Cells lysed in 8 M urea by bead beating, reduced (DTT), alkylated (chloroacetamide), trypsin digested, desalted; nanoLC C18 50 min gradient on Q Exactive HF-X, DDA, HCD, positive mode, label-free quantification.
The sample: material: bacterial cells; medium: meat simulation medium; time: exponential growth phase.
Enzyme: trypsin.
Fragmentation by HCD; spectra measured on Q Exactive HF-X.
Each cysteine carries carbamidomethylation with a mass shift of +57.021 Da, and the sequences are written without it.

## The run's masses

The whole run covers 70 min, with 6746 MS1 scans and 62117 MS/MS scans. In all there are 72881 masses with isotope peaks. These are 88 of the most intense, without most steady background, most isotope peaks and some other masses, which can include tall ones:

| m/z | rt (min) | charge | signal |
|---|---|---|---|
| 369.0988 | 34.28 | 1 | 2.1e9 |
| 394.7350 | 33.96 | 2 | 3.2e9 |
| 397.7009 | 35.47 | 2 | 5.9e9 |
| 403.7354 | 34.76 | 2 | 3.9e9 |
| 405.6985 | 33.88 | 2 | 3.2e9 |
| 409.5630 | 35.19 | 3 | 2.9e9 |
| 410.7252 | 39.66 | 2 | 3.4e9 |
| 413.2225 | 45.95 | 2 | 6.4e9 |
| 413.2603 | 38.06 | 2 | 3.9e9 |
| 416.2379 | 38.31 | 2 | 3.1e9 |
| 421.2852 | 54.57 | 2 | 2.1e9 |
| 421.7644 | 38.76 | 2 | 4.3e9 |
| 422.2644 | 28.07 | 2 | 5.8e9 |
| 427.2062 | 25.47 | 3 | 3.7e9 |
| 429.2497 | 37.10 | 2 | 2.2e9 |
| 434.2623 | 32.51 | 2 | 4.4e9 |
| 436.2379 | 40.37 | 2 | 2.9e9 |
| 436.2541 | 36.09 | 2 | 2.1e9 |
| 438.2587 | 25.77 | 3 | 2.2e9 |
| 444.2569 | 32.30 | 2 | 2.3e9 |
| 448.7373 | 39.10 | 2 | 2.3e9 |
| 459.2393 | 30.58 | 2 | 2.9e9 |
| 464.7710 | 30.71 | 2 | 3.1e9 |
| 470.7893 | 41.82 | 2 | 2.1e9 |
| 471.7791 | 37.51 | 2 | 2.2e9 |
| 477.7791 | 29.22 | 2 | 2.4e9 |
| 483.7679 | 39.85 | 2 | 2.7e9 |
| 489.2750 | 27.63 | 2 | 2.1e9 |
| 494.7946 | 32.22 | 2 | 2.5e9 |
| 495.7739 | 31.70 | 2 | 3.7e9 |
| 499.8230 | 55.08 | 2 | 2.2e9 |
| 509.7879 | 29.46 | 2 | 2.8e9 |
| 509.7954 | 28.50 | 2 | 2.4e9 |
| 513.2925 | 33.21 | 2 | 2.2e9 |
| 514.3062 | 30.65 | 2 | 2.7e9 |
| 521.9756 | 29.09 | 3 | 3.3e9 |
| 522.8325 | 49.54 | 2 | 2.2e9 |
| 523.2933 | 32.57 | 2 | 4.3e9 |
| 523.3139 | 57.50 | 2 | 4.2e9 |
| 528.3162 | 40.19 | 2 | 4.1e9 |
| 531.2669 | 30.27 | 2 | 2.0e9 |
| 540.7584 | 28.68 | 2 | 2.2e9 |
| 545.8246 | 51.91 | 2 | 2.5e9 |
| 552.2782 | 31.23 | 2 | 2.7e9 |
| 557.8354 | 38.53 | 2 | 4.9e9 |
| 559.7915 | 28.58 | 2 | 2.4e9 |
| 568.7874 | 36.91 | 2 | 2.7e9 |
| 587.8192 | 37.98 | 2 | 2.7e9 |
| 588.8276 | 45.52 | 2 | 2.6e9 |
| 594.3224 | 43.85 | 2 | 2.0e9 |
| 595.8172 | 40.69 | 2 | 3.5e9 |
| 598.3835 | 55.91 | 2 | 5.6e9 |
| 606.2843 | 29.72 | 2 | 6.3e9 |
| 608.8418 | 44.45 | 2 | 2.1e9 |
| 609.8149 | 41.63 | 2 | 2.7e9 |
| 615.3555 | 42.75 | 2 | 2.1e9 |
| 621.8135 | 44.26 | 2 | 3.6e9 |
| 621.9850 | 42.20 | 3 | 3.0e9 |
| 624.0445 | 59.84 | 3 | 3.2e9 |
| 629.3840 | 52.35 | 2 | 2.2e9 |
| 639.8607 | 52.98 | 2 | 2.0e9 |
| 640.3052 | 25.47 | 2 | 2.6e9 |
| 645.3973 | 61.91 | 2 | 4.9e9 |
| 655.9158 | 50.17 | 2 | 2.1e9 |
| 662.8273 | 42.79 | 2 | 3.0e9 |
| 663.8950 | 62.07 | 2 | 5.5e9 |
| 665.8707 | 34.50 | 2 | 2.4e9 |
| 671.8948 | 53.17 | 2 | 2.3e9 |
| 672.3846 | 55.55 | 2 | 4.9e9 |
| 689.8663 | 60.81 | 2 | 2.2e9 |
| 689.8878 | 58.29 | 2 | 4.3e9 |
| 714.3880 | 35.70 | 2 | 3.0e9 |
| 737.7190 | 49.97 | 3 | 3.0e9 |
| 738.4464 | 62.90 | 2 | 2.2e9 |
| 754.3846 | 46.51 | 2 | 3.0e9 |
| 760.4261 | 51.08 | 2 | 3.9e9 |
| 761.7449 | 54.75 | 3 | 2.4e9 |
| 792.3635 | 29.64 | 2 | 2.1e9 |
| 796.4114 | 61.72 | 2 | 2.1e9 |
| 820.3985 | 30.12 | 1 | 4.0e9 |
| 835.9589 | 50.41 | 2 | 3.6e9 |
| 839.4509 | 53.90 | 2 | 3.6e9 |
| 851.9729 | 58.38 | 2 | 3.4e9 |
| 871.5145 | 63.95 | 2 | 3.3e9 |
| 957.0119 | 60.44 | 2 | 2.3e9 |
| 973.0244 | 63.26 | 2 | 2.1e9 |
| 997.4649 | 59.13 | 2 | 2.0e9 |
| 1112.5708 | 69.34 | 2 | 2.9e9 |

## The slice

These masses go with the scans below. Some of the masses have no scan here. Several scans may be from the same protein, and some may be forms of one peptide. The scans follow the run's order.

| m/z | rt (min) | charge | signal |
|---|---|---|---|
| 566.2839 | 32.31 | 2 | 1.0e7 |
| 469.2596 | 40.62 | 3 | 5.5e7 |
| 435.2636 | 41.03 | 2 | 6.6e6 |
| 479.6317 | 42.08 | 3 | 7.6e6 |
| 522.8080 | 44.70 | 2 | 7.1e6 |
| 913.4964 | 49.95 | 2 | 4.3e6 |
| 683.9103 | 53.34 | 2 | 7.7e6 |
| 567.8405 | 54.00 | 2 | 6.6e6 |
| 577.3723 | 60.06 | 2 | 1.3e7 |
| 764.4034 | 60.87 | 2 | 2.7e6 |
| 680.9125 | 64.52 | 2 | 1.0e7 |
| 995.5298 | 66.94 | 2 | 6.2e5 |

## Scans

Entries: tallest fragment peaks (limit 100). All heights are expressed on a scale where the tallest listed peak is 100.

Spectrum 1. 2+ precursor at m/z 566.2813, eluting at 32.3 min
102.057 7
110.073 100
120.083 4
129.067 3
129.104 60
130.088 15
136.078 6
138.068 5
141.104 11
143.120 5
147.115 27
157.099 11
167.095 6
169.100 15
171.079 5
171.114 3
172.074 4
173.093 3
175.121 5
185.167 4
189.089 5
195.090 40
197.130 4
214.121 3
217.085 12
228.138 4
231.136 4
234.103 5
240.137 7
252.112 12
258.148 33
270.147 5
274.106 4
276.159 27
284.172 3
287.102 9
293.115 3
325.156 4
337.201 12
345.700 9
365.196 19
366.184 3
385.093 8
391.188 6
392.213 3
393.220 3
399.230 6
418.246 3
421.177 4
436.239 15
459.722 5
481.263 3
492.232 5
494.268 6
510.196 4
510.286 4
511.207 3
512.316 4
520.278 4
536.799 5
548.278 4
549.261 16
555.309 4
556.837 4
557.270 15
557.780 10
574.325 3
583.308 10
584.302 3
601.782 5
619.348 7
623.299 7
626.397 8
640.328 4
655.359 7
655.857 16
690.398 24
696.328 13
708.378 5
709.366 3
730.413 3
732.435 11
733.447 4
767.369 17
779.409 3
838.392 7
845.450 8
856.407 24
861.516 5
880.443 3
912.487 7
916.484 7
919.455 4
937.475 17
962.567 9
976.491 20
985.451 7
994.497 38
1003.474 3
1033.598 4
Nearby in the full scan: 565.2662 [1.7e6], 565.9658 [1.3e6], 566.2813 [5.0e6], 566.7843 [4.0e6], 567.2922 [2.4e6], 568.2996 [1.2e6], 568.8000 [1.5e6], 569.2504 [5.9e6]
Peaks accounted for:
* 147.115 = y1
* 276.159 = y2
* 391.188 = y3
* 492.232 = y4
* 549.261 = y5
* 696.328 = y6
* 767.369 = y7
* 937.475 = y9
* 994.497 = y10
* 195.090 = b2
* 252.112 = b3
* 365.196 = b4
* 436.239 = b5
* 583.308 = b6
* 640.328 = b7
* 856.407 = b9
* 985.451 = b10
* 129.104 = y1-H2O
* 130.088 = y1-NH3
* 258.148 = y2-H2O
* 919.455 = y9-H2O
* 976.491 = y10-H2O
* 234.103 = b3-H2O
* 838.392 = b9-H2O
* 167.095 = a2
* 337.201 = a4
* 555.309 = a6
* 143.120 = int GI-CO
* 171.114 = int GI
* 189.089 = int TD-CO
* 217.085 = int TD
* 228.138 = int GGI
* 274.106 = int GTD
* 421.177 = int FGTD
* 102.057 = immonium E
* 110.073 = immonium H
* 120.083 = immonium F
Assignment: HGGIAFGTDEK (confident)
Source protein: Dihydroorotate dehydrogenase (pyrD, A0A5F0MBX5)
Probably mixed in: GVGGGDPVTM(+15.99)VK, charge 2, m/z 566.79; its peaks: b2 157.099, b3 214.121, y3 393.220, y4 494.268, y6 690.398

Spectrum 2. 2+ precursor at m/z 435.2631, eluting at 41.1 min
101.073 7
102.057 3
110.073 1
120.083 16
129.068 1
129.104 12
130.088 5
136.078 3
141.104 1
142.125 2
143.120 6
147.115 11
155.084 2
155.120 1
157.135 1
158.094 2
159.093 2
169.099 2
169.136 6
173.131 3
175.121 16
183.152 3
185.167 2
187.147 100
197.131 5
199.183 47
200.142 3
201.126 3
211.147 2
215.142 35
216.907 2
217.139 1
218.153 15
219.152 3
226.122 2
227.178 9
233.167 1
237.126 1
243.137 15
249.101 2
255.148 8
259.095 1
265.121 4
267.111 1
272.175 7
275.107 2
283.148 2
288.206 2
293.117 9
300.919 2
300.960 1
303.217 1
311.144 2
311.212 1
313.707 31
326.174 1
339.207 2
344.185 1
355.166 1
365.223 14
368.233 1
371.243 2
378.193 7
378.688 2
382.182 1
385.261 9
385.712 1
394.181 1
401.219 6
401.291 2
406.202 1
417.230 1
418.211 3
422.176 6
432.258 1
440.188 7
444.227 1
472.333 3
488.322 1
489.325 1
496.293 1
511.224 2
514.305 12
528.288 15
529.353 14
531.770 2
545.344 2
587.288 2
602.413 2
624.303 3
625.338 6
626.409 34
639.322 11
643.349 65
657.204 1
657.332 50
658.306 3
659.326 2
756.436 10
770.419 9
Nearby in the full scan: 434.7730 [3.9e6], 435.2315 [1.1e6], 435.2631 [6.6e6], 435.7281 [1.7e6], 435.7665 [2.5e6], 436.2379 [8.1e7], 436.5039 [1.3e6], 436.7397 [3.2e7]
Peaks accounted for:
* 175.121 = y1
* 272.175 = y2
* 385.261 = y3
* 514.305 = y4
* 643.349 = y5
* 756.436 = y6
* 227.178 = b2
* 158.094 = y1-NH3
* 255.148 = y2-NH3
* 368.233 = y3-NH3
* 496.293 = y4-H2O
* 625.338 = y5-H2O
* 199.183 = a2
* 102.057 = immonium E
Assignment: LIEELPR (confident)
Source protein: Dihydroorotate dehydrogenase (pyrD, A0A5F0MBX5)
Probably mixed in: TLEYFAK, charge 2, m/z 436.24; its peaks: y1 147.115, b2 215.142, y2 218.153, b3 344.185, y3 365.223, y4 528.288, y5 657.332, y6 770.419

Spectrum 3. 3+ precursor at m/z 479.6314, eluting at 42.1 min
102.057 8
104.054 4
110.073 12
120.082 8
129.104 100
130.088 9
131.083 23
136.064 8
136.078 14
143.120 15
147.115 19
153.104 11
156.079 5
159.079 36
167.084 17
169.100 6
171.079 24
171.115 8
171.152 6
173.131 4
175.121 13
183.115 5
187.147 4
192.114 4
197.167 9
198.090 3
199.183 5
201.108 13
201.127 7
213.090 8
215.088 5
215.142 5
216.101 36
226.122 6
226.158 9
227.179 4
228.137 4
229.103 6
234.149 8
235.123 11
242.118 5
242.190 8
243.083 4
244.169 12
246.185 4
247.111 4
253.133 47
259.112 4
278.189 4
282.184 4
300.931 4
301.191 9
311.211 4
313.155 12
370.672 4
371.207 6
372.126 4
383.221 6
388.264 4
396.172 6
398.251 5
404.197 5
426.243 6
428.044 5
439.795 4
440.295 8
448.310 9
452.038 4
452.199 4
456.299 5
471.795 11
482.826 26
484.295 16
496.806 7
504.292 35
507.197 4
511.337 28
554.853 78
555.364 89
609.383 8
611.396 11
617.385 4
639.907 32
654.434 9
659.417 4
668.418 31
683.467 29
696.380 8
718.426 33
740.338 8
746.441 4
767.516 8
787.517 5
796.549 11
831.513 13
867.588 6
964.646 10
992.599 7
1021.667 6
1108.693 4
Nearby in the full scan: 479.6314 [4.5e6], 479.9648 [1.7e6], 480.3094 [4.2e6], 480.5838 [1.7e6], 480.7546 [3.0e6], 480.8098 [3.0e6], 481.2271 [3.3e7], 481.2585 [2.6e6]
Peaks accounted for:
* 175.121 = y1
* 555.364 = y5
* 278.189 = y5++
* 683.467 = y6
* 796.549 = y7
* 867.588 = y8
* 964.646 = y9
* 482.826 = y9++
* 1021.667 = y10
* 511.337 = y10++
* 1108.693 = y11
* 554.853 = y11++
* 611.396 = y12++
* 639.907 = y13++
* 668.418 = y14++
* 159.079 = b2
* 216.101 = b3
* 659.417 = y14-H2O++
* 198.090 = b3-H2O
* 131.083 = a2
* 226.122 = int GPA
* 228.137 = int GGL
* 242.118 = int SGP
* 282.184 = int PAI
* 313.155 = int SGPA
Assignment: TGGLSGPAIKPVAIR (confident)
Source protein: Dihydroorotate dehydrogenase (pyrD, A0A5F0MBX5)

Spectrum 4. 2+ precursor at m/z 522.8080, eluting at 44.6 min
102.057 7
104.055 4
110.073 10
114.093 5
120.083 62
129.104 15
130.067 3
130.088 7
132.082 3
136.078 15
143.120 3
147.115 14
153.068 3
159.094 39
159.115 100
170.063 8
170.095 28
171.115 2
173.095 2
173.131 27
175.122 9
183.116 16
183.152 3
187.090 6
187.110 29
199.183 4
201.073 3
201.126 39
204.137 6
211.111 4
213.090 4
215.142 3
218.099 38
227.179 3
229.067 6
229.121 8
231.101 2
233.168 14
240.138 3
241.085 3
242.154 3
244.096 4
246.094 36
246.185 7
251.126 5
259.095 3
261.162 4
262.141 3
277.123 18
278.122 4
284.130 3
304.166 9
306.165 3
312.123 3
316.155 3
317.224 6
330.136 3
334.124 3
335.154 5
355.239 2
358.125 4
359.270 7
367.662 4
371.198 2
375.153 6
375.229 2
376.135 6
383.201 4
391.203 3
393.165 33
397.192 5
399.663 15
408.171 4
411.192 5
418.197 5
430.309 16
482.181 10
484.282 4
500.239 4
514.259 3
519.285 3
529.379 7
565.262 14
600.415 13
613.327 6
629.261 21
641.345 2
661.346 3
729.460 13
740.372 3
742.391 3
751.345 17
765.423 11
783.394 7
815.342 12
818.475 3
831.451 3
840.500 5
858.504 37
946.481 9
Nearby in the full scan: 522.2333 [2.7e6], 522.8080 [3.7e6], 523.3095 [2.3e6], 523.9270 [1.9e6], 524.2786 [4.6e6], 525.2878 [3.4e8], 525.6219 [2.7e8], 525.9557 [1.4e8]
Peaks accounted for: -
Assignment: no peptide assigned

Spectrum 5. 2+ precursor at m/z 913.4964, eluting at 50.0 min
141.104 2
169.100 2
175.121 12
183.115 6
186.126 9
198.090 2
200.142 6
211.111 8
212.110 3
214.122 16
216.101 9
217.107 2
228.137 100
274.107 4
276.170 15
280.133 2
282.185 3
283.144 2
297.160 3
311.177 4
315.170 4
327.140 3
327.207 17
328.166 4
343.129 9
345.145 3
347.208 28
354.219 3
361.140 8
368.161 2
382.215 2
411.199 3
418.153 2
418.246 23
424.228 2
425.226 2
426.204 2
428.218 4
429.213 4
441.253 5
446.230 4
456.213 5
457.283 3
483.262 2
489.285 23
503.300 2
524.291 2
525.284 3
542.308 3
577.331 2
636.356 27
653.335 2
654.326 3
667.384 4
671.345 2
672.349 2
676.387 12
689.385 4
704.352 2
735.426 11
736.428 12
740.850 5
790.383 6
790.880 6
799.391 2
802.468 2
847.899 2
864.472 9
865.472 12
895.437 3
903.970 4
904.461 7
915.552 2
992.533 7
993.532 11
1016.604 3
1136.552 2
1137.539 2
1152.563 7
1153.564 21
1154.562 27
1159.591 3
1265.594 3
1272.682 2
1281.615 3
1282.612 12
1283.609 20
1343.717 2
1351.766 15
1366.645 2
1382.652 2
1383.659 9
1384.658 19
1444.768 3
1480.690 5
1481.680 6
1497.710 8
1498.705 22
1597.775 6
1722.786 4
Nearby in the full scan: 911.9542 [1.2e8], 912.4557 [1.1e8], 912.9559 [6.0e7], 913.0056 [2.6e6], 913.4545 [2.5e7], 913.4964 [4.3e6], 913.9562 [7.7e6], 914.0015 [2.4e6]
Peaks accounted for:
* 175.121 = y1
* 503.300 = y5
* 689.385 = y6
* 802.468 = y7
* 915.552 = y8
* 1016.604 = y9
* 577.331 = y10++
* 1351.766 = y12
* 676.387 = y12++
* 274.107 = b3
* 361.140 = b4
* 672.349 = y6-NH3
* 667.384 = y12-H2O++
* 343.129 = b4-H2O
* 456.213 = b5-H2O
Assignment: SGESIPTHTLIWTAGVR as its M+1 isotope (fairly confident)
Source protein: NADH:ubiquinone reductase (non-electrogenic) (CKN69_03465, A0A2R7ZTK3)
Probably mixed in: INVNTECQEVFAAATR, charge 2, m/z 911.95; its peaks: b2 228.137, y2 276.170, b3 327.207, y3 347.208, y4 418.246, b4 441.253, y5 489.285, y6 636.356, b6 671.345, y7 735.426, y8 864.472, y9 992.533, y10 1152.563, y12 1382.652

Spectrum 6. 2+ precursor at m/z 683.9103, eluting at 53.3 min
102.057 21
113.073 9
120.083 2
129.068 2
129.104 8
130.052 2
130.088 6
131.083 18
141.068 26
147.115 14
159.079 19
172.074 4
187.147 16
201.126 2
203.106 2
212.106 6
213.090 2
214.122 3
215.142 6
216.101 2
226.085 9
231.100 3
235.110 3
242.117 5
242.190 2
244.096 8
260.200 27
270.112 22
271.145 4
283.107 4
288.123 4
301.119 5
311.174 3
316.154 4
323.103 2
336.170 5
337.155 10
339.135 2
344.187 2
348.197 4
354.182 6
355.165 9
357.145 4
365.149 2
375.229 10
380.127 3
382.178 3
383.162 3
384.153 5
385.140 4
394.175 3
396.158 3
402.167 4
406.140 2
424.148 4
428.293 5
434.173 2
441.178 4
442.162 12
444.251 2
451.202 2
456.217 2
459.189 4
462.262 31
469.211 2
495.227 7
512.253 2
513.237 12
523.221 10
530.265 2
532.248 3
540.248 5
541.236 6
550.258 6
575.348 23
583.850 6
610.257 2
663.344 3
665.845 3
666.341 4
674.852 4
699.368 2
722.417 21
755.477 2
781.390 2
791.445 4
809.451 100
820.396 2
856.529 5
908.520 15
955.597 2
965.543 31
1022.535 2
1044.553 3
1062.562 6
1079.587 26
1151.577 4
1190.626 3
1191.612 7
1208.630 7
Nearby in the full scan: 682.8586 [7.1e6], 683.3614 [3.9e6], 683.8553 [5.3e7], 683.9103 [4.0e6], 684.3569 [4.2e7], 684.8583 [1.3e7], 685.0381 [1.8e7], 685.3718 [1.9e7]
Peaks accounted for:
* 147.115 = y1
* 428.293 = y4
* 755.477 = y7
* 856.529 = y8
* 955.597 = y9
* 583.850 = y11++
* 201.126 = b2
* 129.104 = y1-H2O
* 130.088 = y1-NH3
Assignment: LSPNVTDIVPIAK (fairly confident)
Source protein: Dihydroorotate dehydrogenase (pyrD, A0A5F0MBX5)
Probably mixed in: GTENGVSFLSDLK, charge 2, m/z 683.85; its peaks: b2 159.079, y2 260.200, b3 288.123, y3 375.229, b4 402.167, b5 459.189, y4 462.262, y5 575.348, y6 722.417, y7 809.451, y8 908.520, y9 965.543, y10 1079.587, y11 1208.630

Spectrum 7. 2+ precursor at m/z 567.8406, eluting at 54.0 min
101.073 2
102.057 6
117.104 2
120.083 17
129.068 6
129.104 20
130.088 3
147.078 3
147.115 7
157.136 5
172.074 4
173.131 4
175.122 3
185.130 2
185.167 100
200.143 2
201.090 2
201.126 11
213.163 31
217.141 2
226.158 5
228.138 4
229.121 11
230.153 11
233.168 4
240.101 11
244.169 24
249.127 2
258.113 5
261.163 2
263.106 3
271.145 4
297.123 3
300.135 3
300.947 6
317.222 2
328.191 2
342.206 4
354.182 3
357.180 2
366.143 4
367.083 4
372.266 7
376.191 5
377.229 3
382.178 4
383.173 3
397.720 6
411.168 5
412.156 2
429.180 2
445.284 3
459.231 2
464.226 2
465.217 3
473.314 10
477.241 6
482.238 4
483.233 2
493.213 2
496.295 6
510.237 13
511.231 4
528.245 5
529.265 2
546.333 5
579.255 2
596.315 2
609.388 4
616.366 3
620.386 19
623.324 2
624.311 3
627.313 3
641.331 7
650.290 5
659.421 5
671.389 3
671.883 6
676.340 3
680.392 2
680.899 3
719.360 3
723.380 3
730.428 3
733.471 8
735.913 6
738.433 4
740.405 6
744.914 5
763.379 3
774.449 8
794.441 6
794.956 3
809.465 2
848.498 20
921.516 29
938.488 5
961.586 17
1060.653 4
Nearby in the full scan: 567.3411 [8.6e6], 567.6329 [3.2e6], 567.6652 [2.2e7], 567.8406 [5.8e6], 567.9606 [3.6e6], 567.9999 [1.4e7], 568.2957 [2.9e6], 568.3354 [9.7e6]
Peaks accounted for:
* 147.115 = y1
* 317.222 = y3
* 445.284 = y4
* 546.333 = y5
* 659.421 = y6
* 774.449 = y7
* 921.516 = y8
* 213.163 = b2
* 129.104 = y1-H2O
* 130.088 = y1-NH3
* 671.389 = b6-H2O
* 185.167 = a2
* 376.191 = int IFD
* 477.241 = int FDLT
* 101.073 = immonium Q
* 120.083 = immonium F
Assignment: VIFDLTQAVK as its M+1 isotope (confident)
Source protein: Dihydroorotate dehydrogenase (pyrD, A0A5F0MBX5)

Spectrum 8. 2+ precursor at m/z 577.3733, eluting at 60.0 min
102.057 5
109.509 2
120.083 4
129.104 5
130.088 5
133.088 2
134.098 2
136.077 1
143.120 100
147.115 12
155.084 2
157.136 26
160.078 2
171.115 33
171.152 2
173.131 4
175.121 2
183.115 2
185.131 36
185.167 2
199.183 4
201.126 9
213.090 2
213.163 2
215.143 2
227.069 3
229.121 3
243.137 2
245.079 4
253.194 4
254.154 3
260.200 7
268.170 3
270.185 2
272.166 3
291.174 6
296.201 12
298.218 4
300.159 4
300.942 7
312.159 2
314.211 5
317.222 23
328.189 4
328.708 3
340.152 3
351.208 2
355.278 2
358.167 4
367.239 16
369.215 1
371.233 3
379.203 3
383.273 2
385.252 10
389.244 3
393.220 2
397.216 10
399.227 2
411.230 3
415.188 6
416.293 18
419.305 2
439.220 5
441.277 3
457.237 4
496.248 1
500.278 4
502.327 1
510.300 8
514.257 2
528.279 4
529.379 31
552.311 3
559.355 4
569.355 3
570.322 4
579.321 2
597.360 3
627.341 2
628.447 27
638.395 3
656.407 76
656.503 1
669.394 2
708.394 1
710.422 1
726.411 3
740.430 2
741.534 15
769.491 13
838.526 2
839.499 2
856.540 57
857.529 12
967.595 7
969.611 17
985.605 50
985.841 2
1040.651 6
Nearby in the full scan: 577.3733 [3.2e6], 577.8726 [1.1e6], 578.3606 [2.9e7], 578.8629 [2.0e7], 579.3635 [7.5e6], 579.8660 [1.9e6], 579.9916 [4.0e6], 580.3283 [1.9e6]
Peaks accounted for:
* 147.115 = y1
* 260.200 = y2
* 389.244 = y3
* 502.327 = y4
* 559.355 = y5
* 656.407 = y6
* 328.708 = y6++
* 769.491 = y7
* 969.611 = y9
* 1040.651 = y10
* 185.131 = b2
* 298.218 = b3
* 385.252 = b4
* 129.104 = y1-H2O
* 130.088 = y1-NH3
* 371.233 = y3-H2O
* 638.395 = y6-H2O
* 839.499 = y8-NH3
* 367.239 = b4-H2O
* 157.136 = a2
* 254.154 = int AIS-H2O
* 268.170 = int LPG
* 272.166 = int AIS
* 296.201 = int ISL-H2O
* 314.211 = int ISL
* 397.216 = int PGLE
* 510.300 = int PGLEL
* 102.057 = immonium E
Assignment: LAISLPGLELK (confident)
Source protein: Dihydroorotate dehydrogenase (pyrD, A0A5F0MBX5)
Probably mixed in: GIEDLVLVGIK, charge 2, m/z 578.36; its peaks: b2 171.115, b3 300.159, y3 317.222, b4 415.188, y4 416.293, y5 529.379, b6 627.341, y6 628.447, b7 740.430, y7 741.534, y9 985.605

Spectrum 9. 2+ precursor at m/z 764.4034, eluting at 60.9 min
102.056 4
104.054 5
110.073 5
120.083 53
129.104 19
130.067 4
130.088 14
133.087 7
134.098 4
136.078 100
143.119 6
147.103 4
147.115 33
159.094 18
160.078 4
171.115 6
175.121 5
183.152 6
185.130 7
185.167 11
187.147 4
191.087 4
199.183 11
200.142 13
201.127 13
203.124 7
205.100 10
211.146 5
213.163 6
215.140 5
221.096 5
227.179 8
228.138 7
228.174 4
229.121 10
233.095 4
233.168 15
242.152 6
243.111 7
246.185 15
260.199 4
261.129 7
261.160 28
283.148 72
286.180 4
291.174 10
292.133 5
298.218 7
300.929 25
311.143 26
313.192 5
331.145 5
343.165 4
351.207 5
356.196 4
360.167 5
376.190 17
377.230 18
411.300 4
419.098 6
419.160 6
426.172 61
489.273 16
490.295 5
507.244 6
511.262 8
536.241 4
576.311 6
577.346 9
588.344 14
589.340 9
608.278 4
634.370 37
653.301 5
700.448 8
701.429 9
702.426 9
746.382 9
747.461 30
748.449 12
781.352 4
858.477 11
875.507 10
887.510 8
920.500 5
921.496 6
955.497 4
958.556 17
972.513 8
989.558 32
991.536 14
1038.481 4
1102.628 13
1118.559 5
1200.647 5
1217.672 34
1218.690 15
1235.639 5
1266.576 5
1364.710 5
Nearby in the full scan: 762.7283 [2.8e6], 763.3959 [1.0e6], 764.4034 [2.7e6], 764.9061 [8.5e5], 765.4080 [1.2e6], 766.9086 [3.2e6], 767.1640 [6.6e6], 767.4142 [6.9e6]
Peaks accounted for:
* 147.115 = y1
* 246.185 = y2
* 377.230 = y3
* 577.346 = y5
* 634.370 = y6
* 747.461 = y7
* 875.507 = y8
* 989.558 = y9
* 1217.672 = y11
* 311.143 = b2
* 426.172 = b3
* 653.301 = b5
* 129.104 = y1-H2O
* 130.088 = y1-NH3
* 228.174 = y2-H2O
* 858.477 = y8-NH3
* 1200.647 = y11-NH3
* 283.148 = a2
* 143.119 = int LG-CO
* 171.115 = int LG
* 200.142 = int LN-CO
* 201.127 = int SI
* 228.138 = int LN
* 229.121 = int DL
* 242.152 = int QL
* 243.111 = int NQ
* 343.165 = int DLN
* 356.196 = int LNQ
* 376.190 = int FDL
* 104.054 = immonium M
* 120.083 = immonium F
* 136.078 = immonium Y
Assignment: YFDLNQLGSIMVK (fairly confident)
Source protein: Dihydroorotate dehydrogenase (pyrD, A0A5F0MBX5)

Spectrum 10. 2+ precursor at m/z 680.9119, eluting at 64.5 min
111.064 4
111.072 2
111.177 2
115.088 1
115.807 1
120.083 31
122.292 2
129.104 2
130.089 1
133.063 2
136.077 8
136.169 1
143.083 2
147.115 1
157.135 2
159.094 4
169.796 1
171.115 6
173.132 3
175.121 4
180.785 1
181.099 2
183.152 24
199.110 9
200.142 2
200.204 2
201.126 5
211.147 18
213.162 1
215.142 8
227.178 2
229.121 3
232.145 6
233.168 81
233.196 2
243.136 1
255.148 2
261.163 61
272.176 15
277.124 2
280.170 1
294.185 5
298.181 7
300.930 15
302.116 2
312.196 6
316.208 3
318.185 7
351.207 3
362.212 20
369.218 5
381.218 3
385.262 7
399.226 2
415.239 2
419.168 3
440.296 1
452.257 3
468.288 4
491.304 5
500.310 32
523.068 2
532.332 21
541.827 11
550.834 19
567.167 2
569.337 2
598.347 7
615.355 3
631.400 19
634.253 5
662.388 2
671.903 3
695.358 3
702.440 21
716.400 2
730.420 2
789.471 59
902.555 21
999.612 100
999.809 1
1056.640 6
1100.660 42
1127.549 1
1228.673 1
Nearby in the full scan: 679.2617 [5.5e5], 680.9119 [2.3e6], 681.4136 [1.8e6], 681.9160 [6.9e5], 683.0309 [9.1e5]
Peaks accounted for:
* 175.121 = y1
* 272.176 = y2
* 385.262 = y3
* 532.332 = y4
* 631.400 = y5
* 702.440 = y6
* 789.471 = y7
* 902.555 = y8
* 999.612 = y9
* 500.310 = y9++
* 1100.660 = y10
* 550.834 = y10++
* 261.163 = b2
* 362.212 = b3
* 730.420 = b7
* 255.148 = y2-NH3
* 491.304 = y9-H2O++
* 541.827 = y10-H2O++
* 233.168 = a2
* 671.903 = prec-H2O++
* 171.115 = int AV
* 173.132 = int LS-CO
* 181.099 = int TP-H2O
* 183.152 = int PL-CO
* 199.110 = int TP
* 201.126 = int LS
* 211.147 = int PL
* 215.142 = int IT
* 280.170 = int PLS-H2O
* 294.185 = int ITP-H2O
* 298.181 = int PLS
* 312.196 = int ITP
* 318.185 = int AVF
* 369.218 = int PLSA
* 399.226 = int TPLS
* 468.288 = int PLSAV
* 615.355 = int PLSAVF
* 120.083 = immonium F
Assignment: FITPLSAVFLPR (confident)
Source protein: Flippase (MX635_07905, A0AAW8R9E4)

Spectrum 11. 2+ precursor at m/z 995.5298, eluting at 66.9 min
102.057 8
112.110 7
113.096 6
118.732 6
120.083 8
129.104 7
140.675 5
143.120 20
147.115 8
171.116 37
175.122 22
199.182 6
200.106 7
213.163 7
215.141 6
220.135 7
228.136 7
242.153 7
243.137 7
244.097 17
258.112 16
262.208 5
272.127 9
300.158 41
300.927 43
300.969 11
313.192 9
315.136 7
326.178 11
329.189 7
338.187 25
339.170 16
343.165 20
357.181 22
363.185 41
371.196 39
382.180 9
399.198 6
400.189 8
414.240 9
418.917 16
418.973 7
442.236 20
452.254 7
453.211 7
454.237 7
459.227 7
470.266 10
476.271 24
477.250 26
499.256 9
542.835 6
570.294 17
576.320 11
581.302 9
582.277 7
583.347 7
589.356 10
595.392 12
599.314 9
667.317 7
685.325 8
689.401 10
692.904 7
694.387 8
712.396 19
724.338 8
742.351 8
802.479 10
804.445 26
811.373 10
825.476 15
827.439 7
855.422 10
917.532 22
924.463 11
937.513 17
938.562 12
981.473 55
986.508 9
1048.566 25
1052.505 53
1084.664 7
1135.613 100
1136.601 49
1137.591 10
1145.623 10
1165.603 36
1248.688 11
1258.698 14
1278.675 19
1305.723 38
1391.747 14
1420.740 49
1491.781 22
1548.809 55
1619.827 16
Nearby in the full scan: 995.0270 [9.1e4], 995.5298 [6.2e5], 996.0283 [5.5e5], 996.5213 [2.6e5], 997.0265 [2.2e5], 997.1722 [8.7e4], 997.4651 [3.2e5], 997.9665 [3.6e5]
Peaks accounted for:
* 175.122 = y1
* 363.185 = y3
* 476.271 = y4
* 589.356 = y5
* 804.445 = y7
* 917.532 = y8
* 1048.566 = y9
* 1135.613 = y10
* 1248.688 = y11
* 1305.723 = y12
* 1420.740 = y13
* 1491.781 = y14
* 1548.809 = y15
* 1619.827 = y16
* 171.116 = b2
* 300.158 = b3
* 371.196 = b4
* 442.236 = b5
* 499.256 = b6
* 570.294 = b7
* 685.325 = b8
* 742.351 = b9
* 855.422 = b10
* 667.317 = b8-H2O
* 724.338 = b9-H2O
* 924.463 = b11-H2O
* 143.120 = a2
* 414.240 = a5
* 827.439 = a10
* 986.508 = prec-H2O++
* 200.106 = int AAG
* 215.141 = int TL
* 228.136 = int IN
* 244.097 = int GAD
* 272.127 = int EAA
* 315.136 = int AGAD
* 102.057 = immonium E
Assignment: AVEAAGADGISMINTLLGMR (fairly confident)
Source protein: Dihydroorotate dehydrogenase (pyrD, A0A5F0MBX5)
Probably mixed in: EQVIELLIAGIQTEDYR, charge 2, m/z 995.54; its peaks: b2 258.112, y2 338.187, b3 357.181, y3 453.211, b4 470.266, b5 599.314, b6 712.396, b7 825.476, b8 938.562, y8 981.473, y9 1052.505, y10 1165.603, y11 1278.675

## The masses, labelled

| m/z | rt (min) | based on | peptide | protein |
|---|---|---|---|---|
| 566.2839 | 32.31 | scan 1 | HGGIAFGTDEK | pyrD |
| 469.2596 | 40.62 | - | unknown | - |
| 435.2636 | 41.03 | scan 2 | LIEELPR | pyrD |
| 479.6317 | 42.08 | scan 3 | TGGLSGPAIKPVAIR | pyrD |
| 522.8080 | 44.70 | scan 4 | unknown | - |
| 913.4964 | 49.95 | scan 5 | SGESIPTHTLIWTAGVR as its M+1 isotope | NADH:ubiquinone reductase (non-electrogenic) (A0A2R7ZTK3) |
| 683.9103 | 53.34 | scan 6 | LSPNVTDIVPIAK | pyrD |
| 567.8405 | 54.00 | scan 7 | VIFDLTQAVK as its M+1 isotope | pyrD |
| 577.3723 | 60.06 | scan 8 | LAISLPGLELK | pyrD |
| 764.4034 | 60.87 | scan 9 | YFDLNQLGSIMVK | pyrD |
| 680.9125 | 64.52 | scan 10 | FITPLSAVFLPR | Flippase (A0AAW8R9E4) |
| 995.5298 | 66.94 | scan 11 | AVEAAGADGISMINTLLGMR | pyrD |

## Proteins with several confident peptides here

- Scans 1, 2, 3, 6, 7, 8, 9 and 11: 8 peptides of Dihydroorotate dehydrogenase (pyrD, A0A5F0MBX5). These scans cover residues 4-14, 33-45, 135-155, 166-198, 212-226 and 278-284 of its 305 residues.